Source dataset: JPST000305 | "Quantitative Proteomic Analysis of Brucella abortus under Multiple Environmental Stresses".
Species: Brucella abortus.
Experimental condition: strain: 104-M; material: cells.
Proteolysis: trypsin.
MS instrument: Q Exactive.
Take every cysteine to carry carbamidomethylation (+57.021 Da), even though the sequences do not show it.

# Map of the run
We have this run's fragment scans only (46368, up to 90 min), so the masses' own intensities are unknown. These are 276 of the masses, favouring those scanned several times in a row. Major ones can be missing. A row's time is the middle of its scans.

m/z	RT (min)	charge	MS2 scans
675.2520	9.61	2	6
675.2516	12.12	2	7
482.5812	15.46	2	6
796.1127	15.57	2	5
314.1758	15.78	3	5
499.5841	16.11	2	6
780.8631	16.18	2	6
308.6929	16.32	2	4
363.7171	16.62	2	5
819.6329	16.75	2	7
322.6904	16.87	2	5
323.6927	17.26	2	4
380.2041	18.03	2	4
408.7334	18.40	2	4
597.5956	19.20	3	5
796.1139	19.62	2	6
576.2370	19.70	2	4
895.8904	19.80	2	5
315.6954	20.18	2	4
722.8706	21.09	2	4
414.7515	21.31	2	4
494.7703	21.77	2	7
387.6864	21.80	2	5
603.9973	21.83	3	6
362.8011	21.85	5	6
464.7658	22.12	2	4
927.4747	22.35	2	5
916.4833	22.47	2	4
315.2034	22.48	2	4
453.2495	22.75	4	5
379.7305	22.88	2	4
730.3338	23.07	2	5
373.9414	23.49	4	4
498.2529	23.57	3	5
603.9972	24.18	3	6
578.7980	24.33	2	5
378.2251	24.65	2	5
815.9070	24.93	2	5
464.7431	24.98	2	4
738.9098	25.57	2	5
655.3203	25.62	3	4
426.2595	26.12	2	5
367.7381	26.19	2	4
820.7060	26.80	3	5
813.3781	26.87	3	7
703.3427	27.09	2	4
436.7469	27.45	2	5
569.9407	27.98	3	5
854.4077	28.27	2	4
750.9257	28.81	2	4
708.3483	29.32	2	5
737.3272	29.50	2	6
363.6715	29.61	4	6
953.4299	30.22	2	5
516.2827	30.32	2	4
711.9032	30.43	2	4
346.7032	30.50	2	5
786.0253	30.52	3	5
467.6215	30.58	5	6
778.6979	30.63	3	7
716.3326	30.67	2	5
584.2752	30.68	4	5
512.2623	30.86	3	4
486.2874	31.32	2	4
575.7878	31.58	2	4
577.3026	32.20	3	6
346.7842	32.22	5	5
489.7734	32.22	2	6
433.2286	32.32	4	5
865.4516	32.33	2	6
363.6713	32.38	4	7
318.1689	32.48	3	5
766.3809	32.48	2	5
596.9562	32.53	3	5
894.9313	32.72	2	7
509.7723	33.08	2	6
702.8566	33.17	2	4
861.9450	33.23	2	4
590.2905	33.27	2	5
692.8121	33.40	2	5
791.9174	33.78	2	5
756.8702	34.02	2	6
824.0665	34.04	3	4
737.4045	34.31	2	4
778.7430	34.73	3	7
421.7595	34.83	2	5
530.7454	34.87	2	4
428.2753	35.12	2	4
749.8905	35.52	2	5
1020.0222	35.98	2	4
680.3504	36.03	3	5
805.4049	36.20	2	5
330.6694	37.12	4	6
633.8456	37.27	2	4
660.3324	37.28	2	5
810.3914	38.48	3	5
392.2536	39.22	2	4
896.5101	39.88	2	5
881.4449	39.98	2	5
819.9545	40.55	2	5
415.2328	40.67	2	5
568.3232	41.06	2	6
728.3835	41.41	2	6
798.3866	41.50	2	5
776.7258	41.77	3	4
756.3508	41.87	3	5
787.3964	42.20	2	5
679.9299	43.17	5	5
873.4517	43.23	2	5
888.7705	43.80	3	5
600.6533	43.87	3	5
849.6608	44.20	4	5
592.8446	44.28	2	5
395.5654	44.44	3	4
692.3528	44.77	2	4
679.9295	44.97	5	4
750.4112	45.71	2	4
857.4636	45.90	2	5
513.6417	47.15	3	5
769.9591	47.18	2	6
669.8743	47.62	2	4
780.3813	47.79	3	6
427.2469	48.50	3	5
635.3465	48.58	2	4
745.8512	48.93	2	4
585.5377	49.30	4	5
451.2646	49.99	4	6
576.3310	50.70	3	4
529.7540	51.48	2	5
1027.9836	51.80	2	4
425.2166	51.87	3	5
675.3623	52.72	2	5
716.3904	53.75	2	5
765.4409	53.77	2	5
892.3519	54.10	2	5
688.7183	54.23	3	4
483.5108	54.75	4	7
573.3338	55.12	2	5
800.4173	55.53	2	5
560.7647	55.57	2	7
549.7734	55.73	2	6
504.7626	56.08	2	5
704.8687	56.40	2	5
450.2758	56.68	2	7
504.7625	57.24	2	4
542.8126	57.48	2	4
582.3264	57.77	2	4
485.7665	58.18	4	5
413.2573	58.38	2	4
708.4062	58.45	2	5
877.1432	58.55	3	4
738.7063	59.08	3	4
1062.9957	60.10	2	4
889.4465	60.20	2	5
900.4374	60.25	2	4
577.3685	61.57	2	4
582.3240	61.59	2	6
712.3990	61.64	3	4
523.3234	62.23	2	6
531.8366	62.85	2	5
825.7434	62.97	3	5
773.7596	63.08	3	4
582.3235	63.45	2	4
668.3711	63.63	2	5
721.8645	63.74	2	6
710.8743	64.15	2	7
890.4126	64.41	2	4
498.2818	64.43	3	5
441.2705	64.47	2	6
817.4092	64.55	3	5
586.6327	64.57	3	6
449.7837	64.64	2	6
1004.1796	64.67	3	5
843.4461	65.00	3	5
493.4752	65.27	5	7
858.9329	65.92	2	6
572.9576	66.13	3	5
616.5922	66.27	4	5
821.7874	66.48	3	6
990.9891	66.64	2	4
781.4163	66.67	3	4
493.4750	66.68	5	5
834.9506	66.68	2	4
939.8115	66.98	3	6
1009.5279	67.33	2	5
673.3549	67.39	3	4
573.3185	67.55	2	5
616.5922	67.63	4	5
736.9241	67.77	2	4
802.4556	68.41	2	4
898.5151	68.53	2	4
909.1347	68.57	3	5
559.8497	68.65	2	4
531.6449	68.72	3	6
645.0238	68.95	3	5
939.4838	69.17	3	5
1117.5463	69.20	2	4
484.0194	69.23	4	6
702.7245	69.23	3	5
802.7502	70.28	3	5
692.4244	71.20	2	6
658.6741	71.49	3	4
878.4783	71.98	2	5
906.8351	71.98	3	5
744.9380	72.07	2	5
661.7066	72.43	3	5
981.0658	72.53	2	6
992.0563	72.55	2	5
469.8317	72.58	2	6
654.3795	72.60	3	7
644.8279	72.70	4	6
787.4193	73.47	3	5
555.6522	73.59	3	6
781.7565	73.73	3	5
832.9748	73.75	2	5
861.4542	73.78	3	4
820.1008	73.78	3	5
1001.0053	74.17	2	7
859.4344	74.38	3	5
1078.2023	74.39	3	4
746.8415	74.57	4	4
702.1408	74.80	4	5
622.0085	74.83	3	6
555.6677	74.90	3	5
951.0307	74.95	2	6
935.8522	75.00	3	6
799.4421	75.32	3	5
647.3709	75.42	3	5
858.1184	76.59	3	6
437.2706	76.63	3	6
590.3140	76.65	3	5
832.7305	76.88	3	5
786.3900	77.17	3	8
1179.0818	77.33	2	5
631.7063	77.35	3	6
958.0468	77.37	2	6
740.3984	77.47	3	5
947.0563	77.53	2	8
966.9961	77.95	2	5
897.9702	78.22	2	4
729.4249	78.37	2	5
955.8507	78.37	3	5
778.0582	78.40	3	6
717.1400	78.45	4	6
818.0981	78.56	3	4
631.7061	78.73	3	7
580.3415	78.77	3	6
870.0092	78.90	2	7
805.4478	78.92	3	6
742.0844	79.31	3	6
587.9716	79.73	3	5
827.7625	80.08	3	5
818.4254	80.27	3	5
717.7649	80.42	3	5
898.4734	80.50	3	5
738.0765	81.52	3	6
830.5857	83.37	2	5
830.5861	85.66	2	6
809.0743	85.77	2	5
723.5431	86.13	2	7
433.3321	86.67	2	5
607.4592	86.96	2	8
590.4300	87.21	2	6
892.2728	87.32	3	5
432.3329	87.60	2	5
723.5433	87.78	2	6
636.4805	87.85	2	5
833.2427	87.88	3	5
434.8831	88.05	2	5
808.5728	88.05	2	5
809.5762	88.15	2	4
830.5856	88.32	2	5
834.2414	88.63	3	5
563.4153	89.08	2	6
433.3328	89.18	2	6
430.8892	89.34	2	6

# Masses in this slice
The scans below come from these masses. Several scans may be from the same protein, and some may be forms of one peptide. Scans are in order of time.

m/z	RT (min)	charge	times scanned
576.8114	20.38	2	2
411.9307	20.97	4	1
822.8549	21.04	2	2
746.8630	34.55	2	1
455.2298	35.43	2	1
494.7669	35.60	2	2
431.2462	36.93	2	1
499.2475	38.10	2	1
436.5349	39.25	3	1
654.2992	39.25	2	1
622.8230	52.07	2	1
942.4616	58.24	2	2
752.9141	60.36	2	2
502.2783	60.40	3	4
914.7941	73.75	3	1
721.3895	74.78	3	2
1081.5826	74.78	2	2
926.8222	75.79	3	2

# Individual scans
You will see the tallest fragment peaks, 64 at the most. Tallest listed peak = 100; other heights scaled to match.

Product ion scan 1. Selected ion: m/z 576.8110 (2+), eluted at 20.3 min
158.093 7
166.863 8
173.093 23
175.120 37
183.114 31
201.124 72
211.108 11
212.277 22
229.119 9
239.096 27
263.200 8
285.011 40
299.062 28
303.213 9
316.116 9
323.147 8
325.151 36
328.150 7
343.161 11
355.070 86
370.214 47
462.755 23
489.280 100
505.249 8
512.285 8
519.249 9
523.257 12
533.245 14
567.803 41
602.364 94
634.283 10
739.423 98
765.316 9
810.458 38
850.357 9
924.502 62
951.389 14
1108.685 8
Peptide matches:
- EVNAHLSQVR: confident
Source protein: Glutamate--cysteine ligase (BruAb2_0469, Q578P3)
Fragment assignments: 158.093: y1-NH3 | 175.120: y1 | 201.124: a2 | 211.108: b2-H2O | 229.119: b2 | 323.147: int. NAH | 325.151: b3-H2O | 343.161: b3 | 370.214: y6^2 | 462.755: y8^2 | 489.280: y4 | 512.285: y9^2 | 533.245: b5-H2O | 567.803: parent-H2O^2 | 602.364: y5 | 739.423: y6 | 810.458: y7 | 924.502: y8

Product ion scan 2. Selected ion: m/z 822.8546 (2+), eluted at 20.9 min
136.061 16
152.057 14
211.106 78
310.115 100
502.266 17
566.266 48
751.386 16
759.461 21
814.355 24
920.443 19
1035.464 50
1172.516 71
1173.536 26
Peptide matches:
- DGHYHDCTHVTFR: fairly confident
Source protein: Glutamate--cysteine ligase (BruAb2_0469, Q578P3)
Fragment assignments: 310.115: b3 | 814.355: parent-NH3^2 | 920.443: y7 | 1035.464: y8 | 1172.516: y9

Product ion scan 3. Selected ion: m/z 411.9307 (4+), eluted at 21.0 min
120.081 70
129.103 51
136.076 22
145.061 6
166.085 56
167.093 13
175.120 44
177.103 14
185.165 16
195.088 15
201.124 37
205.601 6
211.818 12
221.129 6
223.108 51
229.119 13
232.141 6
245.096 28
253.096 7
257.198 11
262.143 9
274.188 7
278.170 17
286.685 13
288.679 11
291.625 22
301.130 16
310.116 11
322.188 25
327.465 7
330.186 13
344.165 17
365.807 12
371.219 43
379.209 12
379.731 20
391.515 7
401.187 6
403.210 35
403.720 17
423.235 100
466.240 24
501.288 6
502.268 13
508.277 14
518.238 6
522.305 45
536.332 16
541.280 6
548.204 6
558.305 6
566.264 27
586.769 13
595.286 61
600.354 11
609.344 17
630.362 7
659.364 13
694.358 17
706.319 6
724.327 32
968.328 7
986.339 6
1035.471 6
Peptide matches:
- DGHYHDCTHVTFR: confident
Source protein: Glutamate--cysteine ligase (BruAb2_0469, Q578P3)
Fragment assignments: 120.081: imm(F) | 136.076: imm(Y) | 145.061: a2 | 175.120: y1 | 310.116: b3 | 322.188: y2 | 330.186: y5^2 | 391.515: y9^3 | 423.235: y3 | 518.238: y8^2 | 522.305: y4 | 586.769: y9^2 | 659.364: y5 | 968.328: b8-H2O | 986.339: b8 | 1035.471: y8

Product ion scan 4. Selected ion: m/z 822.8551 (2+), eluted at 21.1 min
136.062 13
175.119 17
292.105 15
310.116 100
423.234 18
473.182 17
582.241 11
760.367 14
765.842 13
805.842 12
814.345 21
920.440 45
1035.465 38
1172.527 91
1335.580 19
Same precursor as scan 2 and at about the same time. Recurring here: that scan's b3, y7, y8 and y9.
Peptide matches:
- DGHYHDCTHVTFR: confident
Source protein: Glutamate--cysteine ligase (BruAb2_0469, Q578P3)
Fragment assignments: 175.119: y1 | 292.105: b3-H2O | 310.116: b3 | 423.234: y3 | 473.182: b4 | 814.345: parent-NH3^2 | 920.440: y7 | 1035.465: y8 | 1172.527: y9 | 1335.580: y10

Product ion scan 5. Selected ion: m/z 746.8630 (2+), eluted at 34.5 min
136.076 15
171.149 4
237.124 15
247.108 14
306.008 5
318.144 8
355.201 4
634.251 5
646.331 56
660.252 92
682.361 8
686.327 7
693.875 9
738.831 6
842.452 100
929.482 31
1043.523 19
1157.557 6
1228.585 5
Peptide matches:
- YTANNSPVPYGGPR: fairly confident
Source protein: Glutamate--cysteine ligase (BruAb2_0469, Q578P3)
Fragment assignments: 136.076: imm(Y) | 237.124: a2 | 247.108: b2-H2O | 318.144: b3-H2O | 634.251: b6-NH3 | 646.331: y6 | 842.452: y8 | 929.482: y9 | 1043.523: y10 | 1157.557: y11 | 1228.585: y12

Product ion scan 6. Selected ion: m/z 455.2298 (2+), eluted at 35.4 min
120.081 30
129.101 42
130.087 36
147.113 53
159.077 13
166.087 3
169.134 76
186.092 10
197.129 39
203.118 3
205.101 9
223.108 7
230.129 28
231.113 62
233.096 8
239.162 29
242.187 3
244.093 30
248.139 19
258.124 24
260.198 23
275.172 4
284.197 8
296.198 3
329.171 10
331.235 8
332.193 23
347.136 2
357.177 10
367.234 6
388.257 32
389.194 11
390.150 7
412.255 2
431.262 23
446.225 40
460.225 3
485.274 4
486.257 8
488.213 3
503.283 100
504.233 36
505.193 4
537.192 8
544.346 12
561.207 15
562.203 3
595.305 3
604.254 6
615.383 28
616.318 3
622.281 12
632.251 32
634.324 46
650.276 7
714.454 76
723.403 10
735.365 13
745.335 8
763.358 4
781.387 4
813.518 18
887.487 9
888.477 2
Peptide matches:
- QFMN(deam)GALK: confident
Source protein: Glutamate--cysteine ligase (BruAb2_0469, Q578P3)
Fragment assignments: 120.081: imm(F) | 129.101: y1-H2O | 130.087: y1-NH3 | 147.113: y1 | 242.187: y2-H2O | 244.093: int. N(deam)GA | 248.139: a2 | 258.124: b2-H2O | 260.198: y2 | 331.235: y3 | 357.177: int. N(deam)GAL | 388.257: y4 | 390.150: b3-NH3 | 446.225: parent-H2O^2 | 486.257: y5-NH3 | 503.283: y5 | 562.203: b5-NH3 | 632.251: b6-H2O | 634.324: y6 | 745.335: b7-H2O | 781.387: y7

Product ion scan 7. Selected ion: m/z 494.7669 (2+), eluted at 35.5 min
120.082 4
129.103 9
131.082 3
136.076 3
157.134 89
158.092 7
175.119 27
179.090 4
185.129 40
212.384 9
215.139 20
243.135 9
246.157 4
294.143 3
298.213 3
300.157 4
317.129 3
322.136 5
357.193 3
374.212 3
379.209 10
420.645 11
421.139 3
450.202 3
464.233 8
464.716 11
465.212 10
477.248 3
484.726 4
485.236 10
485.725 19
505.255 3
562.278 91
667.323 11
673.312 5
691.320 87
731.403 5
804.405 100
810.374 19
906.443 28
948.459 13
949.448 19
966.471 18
Peptide matches:
- AILEGMQAR: confident
Source protein: Glutamate--cysteine ligase (BruAb2_0469, Q578P3)
Fragment assignments: 157.134: a2 | 158.092: y1-NH3 | 175.119: y1 | 185.129: b2 | 215.139: int. LE-CO | 243.135: int. LE | 246.157: y2 | 298.213: b3 | 300.157: int. LEG | 317.129: int. GMQ | 357.193: y3-NH3 | 374.212: y3 | 505.255: y4 | 562.278: y5 | 673.312: y6-H2O | 691.320: y6 | 804.405: y7

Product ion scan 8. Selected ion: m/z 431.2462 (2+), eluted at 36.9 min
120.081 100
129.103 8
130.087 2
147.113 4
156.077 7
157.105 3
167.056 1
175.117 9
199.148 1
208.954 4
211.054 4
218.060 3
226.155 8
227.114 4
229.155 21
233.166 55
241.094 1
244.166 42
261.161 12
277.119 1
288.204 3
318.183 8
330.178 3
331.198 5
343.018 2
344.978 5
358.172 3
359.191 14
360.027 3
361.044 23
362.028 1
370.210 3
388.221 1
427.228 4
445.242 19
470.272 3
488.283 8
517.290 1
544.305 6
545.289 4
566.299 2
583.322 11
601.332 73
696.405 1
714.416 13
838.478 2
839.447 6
Peptide matches:
- FLGVGGSPK: confident
Source protein: Glutamate--cysteine ligase (BruAb2_0469, Q578P3)
Fragment assignments: 120.081: imm(F) | 129.103: y1-H2O | 130.087: y1-NH3 | 147.113: y1 | 226.155: y2-H2O | 233.166: a2 | 244.166: y2 | 261.161: b2 | 318.183: b3 | 331.198: y3 | 370.210: y4-H2O | 388.221: y4 | 427.228: y5-H2O | 445.242: y5 | 544.305: y6 | 583.322: y7-H2O | 601.332: y7 | 696.405: y8-H2O | 714.416: y8

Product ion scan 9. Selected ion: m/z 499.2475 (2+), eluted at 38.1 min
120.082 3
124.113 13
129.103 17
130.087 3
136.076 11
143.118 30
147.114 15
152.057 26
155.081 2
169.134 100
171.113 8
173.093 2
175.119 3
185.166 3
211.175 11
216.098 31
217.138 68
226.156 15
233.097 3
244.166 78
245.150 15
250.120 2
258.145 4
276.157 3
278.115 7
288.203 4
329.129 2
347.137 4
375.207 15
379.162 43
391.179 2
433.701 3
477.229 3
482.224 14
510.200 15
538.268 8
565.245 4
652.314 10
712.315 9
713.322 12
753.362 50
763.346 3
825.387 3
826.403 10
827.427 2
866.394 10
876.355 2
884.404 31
Peptide matches:
- IMTNYMPK: confident
Source protein: Glutamate--cysteine ligase (BruAb2_0469, Q578P3)
Fragment assignments: 129.103: y1-H2O | 130.087: y1-NH3 | 136.076: imm(Y) | 147.114: y1 | 216.098: int. TN | 217.138: a2 | 226.156: y2-H2O | 233.097: int. MT | 244.166: y2 | 250.120: int. NY-CO | 278.115: int. NY | 329.129: int. MTN-H2O | 347.137: int. MTN | 375.207: y3 | 379.162: int. TNY | 433.701: y7-H2O^2 | 510.200: int. MTNY | 538.268: y4 | 652.314: y5 | 753.362: y6 | 866.394: y7-H2O | 884.404: y7

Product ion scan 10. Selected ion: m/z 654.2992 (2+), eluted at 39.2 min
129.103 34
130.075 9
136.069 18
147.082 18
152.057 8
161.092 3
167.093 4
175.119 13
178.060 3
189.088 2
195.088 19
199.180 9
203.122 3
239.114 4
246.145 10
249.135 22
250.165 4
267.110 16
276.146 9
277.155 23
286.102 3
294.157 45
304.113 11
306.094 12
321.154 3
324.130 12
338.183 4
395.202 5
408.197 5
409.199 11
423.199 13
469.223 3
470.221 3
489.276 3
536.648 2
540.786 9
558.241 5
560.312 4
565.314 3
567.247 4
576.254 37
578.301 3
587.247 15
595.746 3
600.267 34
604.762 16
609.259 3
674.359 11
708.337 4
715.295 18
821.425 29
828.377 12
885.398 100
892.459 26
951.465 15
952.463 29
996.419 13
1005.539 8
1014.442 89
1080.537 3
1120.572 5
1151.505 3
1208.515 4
Peptide matches:
- VGHEGLDMMYR: confident
Source protein: Glutamate--cysteine ligase (BruAb2_0469, Q578P3)
Fragment assignments: 129.103: a2 | 167.093: int. GH-CO | 175.119: y1 | 195.088: int. GH | 239.114: int. HE-CO | 267.110: int. HE | 276.146: b3-H2O | 294.157: b3 | 321.154: y2-NH3 | 324.130: int. GHE | 338.183: y2 | 395.202: a4 | 423.199: b4 | 469.223: y3 | 558.241: b10-H2O^2 | 567.247: b10^2 | 576.254: y9^2 | 600.267: y4 | 604.762: y10^2 | 708.337: b7 | 715.295: y5 | 828.377: y6 | 885.398: y7 | 996.419: y8-H2O | 1014.442: y8 | 1151.505: y9 | 1208.515: y10
Looks chimeric with: TSDLAFNASVQR, charge 2, m/z 654.83; its peaks: 189.088: b2 | 304.113: b3 | 489.276: y4 | 674.359: y6 | 821.425: y7 | 1120.572: y10

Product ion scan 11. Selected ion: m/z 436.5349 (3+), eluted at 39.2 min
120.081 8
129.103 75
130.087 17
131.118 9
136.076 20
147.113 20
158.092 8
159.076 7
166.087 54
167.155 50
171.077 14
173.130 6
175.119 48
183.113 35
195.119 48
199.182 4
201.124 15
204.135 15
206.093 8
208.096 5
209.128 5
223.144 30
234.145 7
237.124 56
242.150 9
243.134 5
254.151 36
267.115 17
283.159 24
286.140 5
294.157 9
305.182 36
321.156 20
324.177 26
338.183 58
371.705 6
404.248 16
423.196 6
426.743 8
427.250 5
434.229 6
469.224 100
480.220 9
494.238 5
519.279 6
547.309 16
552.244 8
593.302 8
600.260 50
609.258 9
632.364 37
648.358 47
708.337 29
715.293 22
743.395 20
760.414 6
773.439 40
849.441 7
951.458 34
Same neutral mass as scan 10, in a different charge state and at about the same time. Recurring here: that scan's b3, b4, b7, y1, y2, y3, y4 and y5.
Peptide matches:
- VGHEGLDMMYR: confident
Source protein: Glutamate--cysteine ligase (BruAb2_0469, Q578P3)
Fragment assignments: 129.103: a2 | 136.076: imm(Y) | 158.092: y1-NH3 | 175.119: y1 | 286.140: int. GLD | 294.157: b3 | 321.156: y2-NH3 | 338.183: y2 | 423.196: b4 | 469.224: y3 | 480.220: b5 | 593.302: b6 | 600.260: y4 | 708.337: b7 | 715.293: y5

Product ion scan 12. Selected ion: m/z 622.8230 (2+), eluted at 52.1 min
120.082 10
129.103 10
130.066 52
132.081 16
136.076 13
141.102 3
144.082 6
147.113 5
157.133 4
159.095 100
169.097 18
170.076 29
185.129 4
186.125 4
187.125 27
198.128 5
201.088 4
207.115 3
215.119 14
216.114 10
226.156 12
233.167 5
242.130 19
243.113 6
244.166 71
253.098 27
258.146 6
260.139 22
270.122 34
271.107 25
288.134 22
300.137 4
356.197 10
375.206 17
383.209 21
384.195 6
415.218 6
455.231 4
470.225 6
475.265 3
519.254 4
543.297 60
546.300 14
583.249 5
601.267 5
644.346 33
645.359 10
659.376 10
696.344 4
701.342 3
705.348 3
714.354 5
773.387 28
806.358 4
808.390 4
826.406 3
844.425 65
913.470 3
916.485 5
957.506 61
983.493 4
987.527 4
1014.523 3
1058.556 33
Peptide matches:
- WTLAETPAMPK: confident
Source protein: Glutamate--cysteine ligase (BruAb2_0469, Q578P3)
Fragment assignments: 129.103: y1-H2O | 141.102: int. PA-CO | 147.113: y1 | 157.133: int. LA-CO | 169.097: int. PA | 185.129: int. LA | 201.088: int. AE | 226.156: y2-H2O | 244.166: y2 | 260.139: a2 | 270.122: b2-H2O | 288.134: b2 | 300.137: int. PAM | 375.206: y3 | 383.209: b3-H2O | 415.218: int. TLAE | 543.297: y5 | 644.346: y6 | 773.387: y7 | 826.406: y8-H2O | 844.425: y8 | 957.506: y9 | 1058.556: y10

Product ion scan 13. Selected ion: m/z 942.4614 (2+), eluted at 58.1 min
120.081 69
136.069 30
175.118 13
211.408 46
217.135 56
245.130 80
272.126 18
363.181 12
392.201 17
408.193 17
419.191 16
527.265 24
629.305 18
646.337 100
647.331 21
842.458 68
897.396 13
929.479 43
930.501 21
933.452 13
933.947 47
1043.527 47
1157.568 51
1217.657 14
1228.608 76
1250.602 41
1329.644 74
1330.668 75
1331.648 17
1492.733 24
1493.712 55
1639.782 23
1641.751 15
Relative to scan 5, the neutral mass is about 391.20 Da heavier. The peaks in common include scan 5's y6, y8, y9, y10, y11 and y12.
Peptide matches:
- FPFYTANNSPVPYGGPR: confident
Source protein: Glutamate--cysteine ligase (BruAb2_0469, Q578P3)
Fragment assignments: 120.081: imm(F) | 175.118: y1 | 217.135: a2 | 245.130: b2 | 392.201: b3 | 408.193: int. PFY | 629.305: y6-NH3 | 646.337: y6 | 842.458: y8 | 929.479: y9 | 933.452: parent-H2O^2 | 933.947: parent-NH3^2 | 1043.527: y10 | 1157.568: y11 | 1228.608: y12 | 1329.644: y13 | 1492.733: y14 | 1639.782: y15

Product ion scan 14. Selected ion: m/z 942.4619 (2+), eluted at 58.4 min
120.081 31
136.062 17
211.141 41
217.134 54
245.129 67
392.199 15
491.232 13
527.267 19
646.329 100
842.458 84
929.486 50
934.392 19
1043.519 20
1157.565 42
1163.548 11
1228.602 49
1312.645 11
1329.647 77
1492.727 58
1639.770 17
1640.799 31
Same precursor as scan 13 and at about the same time. Shared peaks include that scan's y8, y9, y10, y11, y12, y13, y14 and y15.
Peptide matches:
- FPFYTANNSPVPYGGPR: confident
Source protein: Glutamate--cysteine ligase (BruAb2_0469, Q578P3)
Fragment assignments: 120.081: imm(F) | 217.134: a2 | 245.129: b2 | 392.199: b3 | 646.329: y6 | 842.458: y8 | 929.486: y9 | 1043.519: y10 | 1157.565: y11 | 1228.602: y12 | 1312.645: y13-NH3 | 1329.647: y13 | 1492.727: y14 | 1639.770: y15

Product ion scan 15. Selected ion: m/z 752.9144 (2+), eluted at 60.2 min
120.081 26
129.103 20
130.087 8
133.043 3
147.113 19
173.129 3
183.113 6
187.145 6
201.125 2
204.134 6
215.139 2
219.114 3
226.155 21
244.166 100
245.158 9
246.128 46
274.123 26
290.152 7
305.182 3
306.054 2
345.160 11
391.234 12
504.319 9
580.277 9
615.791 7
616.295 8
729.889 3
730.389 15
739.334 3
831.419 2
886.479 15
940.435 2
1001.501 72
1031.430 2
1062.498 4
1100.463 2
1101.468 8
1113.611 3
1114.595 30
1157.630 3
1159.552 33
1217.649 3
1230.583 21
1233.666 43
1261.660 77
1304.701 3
Peptide matches:
- VTFGLRPDDIFPK: confident
Source protein: Sugar ABC transporter, ATP-binding protein (BruAb1_0233, Q57FE4)
Fragment assignments: 120.081: imm(F) | 129.103: y1-H2O | 130.087: y1-NH3 | 147.113: y1 | 173.129: a2 | 183.113: b2-H2O | 201.125: b2 | 226.155: y2-H2O | 244.166: y2 | 391.234: y3 | 504.319: y4 | 831.419: y7 | 886.479: b8 | 1001.501: b9 | 1114.595: b10 | 1157.630: y10 | 1233.666: a11 | 1261.660: b11 | 1304.701: y11

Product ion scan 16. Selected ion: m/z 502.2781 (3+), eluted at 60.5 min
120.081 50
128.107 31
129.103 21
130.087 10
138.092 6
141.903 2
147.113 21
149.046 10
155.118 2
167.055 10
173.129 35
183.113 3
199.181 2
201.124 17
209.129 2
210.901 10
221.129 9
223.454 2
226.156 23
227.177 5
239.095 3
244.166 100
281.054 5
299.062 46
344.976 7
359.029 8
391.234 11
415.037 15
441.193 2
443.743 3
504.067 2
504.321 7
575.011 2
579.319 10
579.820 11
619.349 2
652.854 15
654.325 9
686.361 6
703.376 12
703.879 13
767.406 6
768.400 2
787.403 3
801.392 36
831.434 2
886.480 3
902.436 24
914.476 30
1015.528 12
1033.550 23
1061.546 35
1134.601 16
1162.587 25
Same neutral mass as scan 15, in a different charge state and at about the same time. Shared peaks include that scan's b2, b8, y1, y2, y3, y4 and y7.
Peptide matches:
- VTFGLRPDDIFPK: confident
Source protein: Sugar ABC transporter, ATP-binding protein (BruAb1_0233, Q57FE4)
Fragment assignments: 120.081: imm(F) | 129.103: y1-H2O | 130.087: y1-NH3 | 147.113: y1 | 173.129: a2 | 183.113: b2-H2O | 201.124: b2 | 226.156: y2-H2O | 244.166: y2 | 391.234: y3 | 443.743: b8^2 | 504.321: y4 | 579.319: y10^2 | 579.820: y10^2+i | 619.349: y5 | 652.854: y11^2 | 703.376: y12^2 | 703.879: y12^2+i | 831.434: y7 | 886.480: b8

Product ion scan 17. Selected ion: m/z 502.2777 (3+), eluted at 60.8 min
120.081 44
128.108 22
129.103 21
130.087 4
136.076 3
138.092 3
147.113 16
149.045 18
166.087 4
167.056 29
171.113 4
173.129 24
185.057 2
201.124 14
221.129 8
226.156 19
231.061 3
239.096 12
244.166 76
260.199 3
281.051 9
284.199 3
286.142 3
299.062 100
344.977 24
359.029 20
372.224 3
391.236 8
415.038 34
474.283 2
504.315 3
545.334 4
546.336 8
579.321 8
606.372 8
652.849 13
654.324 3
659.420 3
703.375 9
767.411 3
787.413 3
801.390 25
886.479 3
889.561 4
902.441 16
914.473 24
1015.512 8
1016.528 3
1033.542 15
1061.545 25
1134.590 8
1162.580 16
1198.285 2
The same precursor as scan 16 and at about the same time. The peaks in common include scan 16's b8, y1, y2, y3, y4, y10^2, y11^2 and y12^2.
Peptide matches:
- VTFGLRPDDIFPK: confident
Source protein: Sugar ABC transporter, ATP-binding protein (BruAb1_0233, Q57FE4)
Fragment assignments: 120.081: imm(F) | 129.103: y1-H2O | 130.087: y1-NH3 | 147.113: y1 | 173.129: a2 | 201.124: b2 | 226.156: y2-H2O | 244.166: y2 | 391.236: y3 | 474.283: int. FGLR | 504.315: y4 | 579.321: y10^2 | 652.849: y11^2 | 703.375: y12^2 | 886.479: b8

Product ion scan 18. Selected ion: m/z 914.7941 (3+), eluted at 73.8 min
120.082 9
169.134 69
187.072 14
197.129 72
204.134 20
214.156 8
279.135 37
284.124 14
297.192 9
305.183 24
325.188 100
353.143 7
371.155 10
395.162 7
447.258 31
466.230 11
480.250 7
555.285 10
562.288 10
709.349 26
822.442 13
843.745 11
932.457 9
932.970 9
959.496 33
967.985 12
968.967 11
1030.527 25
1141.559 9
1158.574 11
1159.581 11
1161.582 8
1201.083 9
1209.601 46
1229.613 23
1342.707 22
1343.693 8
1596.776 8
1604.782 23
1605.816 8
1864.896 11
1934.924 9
Peptide matches:
- PVQPGESIAMQFDLAQAHLFDAATGK: confident
Source protein: Sugar ABC transporter, ATP-binding protein (BruAb1_0233, Q57FE4)
Fragment assignments: 120.082: imm(F) | 169.134: a2 | 187.072: int. GE | 197.129: b2 | 204.134: y2 | 284.124: int. PGE | 297.192: a3 | 305.183: y3 | 325.188: b3 | 371.155: int. PGES | 447.258: y5 | 480.250: y9^2 | 562.288: y6 | 709.349: y7 | 822.442: y8 | 932.457: y17^2 | 959.496: y9 | 967.985: y18^2 | 1030.527: y10 | 1141.559: y11-NH3 | 1158.574: y11 | 1159.581: y11+i | 1201.083: y23-NH3^2 | 1209.601: y23^2 | 1229.613: y12 | 1342.707: y13 | 1604.782: y15 | 1934.924: y18

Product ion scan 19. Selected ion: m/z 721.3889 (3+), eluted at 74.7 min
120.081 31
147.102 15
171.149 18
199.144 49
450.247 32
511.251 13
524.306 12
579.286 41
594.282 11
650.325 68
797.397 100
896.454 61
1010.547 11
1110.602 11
Peptide matches:
- VVITEPLGNETLVFAEFAGR: fairly confident
Source protein: Sugar ABC transporter, ATP-binding protein (BruAb1_0233, Q57FE4)
Fragment assignments: 120.081: imm(F) | 171.149: a2 | 199.144: b2 | 450.247: y4 | 511.251: int. PLGNE | 524.306: b5-H2O | 579.286: y5 | 650.325: y6 | 797.397: y7 | 896.454: y8 | 1110.602: y10

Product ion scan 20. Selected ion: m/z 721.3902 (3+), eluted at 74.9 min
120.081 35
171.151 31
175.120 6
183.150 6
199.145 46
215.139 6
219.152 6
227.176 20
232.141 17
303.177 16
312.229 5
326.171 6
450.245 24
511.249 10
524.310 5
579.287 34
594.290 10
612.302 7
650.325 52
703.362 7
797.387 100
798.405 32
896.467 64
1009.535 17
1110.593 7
The same precursor as scan 19 and at about the same time. Recurring here: scan 19's b2, y4, y5, y6, y7, y8 and y10.
Peptide matches:
- VVITEPLGNETLVFAEFAGR: confident
Source protein: Sugar ABC transporter, ATP-binding protein (BruAb1_0233, Q57FE4)
Fragment assignments: 120.081: imm(F) | 171.151: a2 | 175.120: y1 | 199.145: b2 | 215.139: int. IT | 232.141: y2 | 303.177: y3 | 312.229: b3 | 450.245: y4 | 511.249: int. PLGNE | 524.310: b5-H2O | 579.287: y5 | 612.302: int. PLGNET | 650.325: y6 | 797.387: y7 | 896.467: y8 | 1009.535: y9 | 1110.593: y10

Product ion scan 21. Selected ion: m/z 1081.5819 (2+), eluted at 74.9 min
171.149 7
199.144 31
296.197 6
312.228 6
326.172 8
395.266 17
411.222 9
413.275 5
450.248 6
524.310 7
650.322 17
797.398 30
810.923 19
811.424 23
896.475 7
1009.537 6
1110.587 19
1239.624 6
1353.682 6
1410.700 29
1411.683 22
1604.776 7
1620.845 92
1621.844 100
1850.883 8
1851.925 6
The same neutral mass as scan 20, at another charge and at about the same time. The peaks in common include scan 20's b2, b3, y4, y6, y7, y8, y9 and y10.
Peptide matches:
- VVITEPLGNETLVFAEFAGR: confident
Source protein: Sugar ABC transporter, ATP-binding protein (BruAb1_0233, Q57FE4)
Fragment assignments: 171.149: a2 | 199.144: b2 | 312.228: b3 | 395.266: b4-H2O | 413.275: b4 | 450.248: y4 | 524.310: b5-H2O | 650.322: y6 | 797.398: y7 | 810.923: y15^2 | 811.424: y15^2+i | 896.475: y8 | 1009.537: y9 | 1110.587: y10 | 1239.624: y11 | 1353.682: y12 | 1410.700: y13 | 1620.845: y15 | 1621.844: y15+i

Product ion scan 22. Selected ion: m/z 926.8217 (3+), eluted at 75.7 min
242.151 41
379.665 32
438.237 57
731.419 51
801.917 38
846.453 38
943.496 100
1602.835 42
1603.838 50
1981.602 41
Peptide matches:
- LQSVATALFASSPFTEGKPN(deam)GLLSWR: tentative
Source protein: Glutamate--cysteine ligase (BruAb2_0469, Q578P3), if the peptide is right
Fragment assignments: 242.151: b2 | 731.419: y6 | 801.917: y14^2 | 846.453: y7 | 943.496: y8 | 1602.835: y14 | 1603.838: y14+i

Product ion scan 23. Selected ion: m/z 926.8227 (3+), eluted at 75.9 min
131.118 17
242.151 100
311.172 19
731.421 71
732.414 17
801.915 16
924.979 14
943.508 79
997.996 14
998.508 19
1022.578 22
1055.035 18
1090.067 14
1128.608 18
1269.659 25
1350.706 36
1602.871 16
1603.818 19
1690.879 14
Peptide matches:
- LQSVATALFASSPFTEGKPN(deam)GLLSWR: fairly confident
Source protein: Glutamate--cysteine ligase (BruAb2_0469, Q578P3)
Fragment assignments: 242.151: b2 | 311.172: b3-H2O | 731.421: y6 | 801.915: y14^2 | 943.508: y8 | 997.996: y18^2 | 1090.067: y20^2 | 1128.608: y10

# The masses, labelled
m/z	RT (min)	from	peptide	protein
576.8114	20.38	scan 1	EVNAHLSQVR	Glutamate--cysteine ligase (Q578P3)
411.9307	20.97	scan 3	DGHYHDCTHVTFR	Glutamate--cysteine ligase (Q578P3)
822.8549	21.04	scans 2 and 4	DGHYHDCTHVTFR	Glutamate--cysteine ligase (Q578P3)
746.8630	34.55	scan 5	YTANNSPVPYGGPR	Glutamate--cysteine ligase (Q578P3)
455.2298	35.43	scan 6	QFMN(deam)GALK	Glutamate--cysteine ligase (Q578P3)
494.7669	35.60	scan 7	AILEGMQAR	Glutamate--cysteine ligase (Q578P3)
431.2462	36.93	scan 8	FLGVGGSPK	Glutamate--cysteine ligase (Q578P3)
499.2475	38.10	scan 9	IMTNYMPK	Glutamate--cysteine ligase (Q578P3)
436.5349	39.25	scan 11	VGHEGLDMMYR	Glutamate--cysteine ligase (Q578P3)
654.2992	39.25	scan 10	VGHEGLDMMYR	Glutamate--cysteine ligase (Q578P3)
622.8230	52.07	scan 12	WTLAETPAMPK	Glutamate--cysteine ligase (Q578P3)
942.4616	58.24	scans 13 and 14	FPFYTANNSPVPYGGPR	Glutamate--cysteine ligase (Q578P3)
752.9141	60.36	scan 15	VTFGLRPDDIFPK	Sugar ABC transporter, ATP-binding protein (Q57FE4)
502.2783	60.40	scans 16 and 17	VTFGLRPDDIFPK	Sugar ABC transporter, ATP-binding protein (Q57FE4)
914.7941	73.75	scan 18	PVQPGESIAMQFDLAQAHLFDAATGK	Sugar ABC transporter, ATP-binding protein (Q57FE4)
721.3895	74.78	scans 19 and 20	VVITEPLGNETLVFAEFAGR	Sugar ABC transporter, ATP-binding protein (Q57FE4)
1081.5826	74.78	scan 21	VVITEPLGNETLVFAEFAGR	Sugar ABC transporter, ATP-binding protein (Q57FE4)
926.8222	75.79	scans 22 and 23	LQSVATALFASSPFTEGKPN(deam)GLLSWR	Glutamate--cysteine ligase (Q578P3)

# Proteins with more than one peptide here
- Scans 1, 2, 3, 4, 5, 6, 7, 8, 9, 10, 11, 12, 13, 14 and 23: 11 peptides of Glutamate--cysteine ligase (BruAb2_0469, Q578P3). These scans cover residues 40-56, 60-68, 116-125, 135-154, 159-177, 203-228 and 271-291 of its 457 residues. Scan 22 may belong here too.
- Scans 15, 16, 17, 18, 19, 20 and 21: 3 peptides of Sugar ABC transporter, ATP-binding protein (BruAb1_0233, Q57FE4). These scans cover residues 275-287, 304-323 and 334-359 of its 363 residues.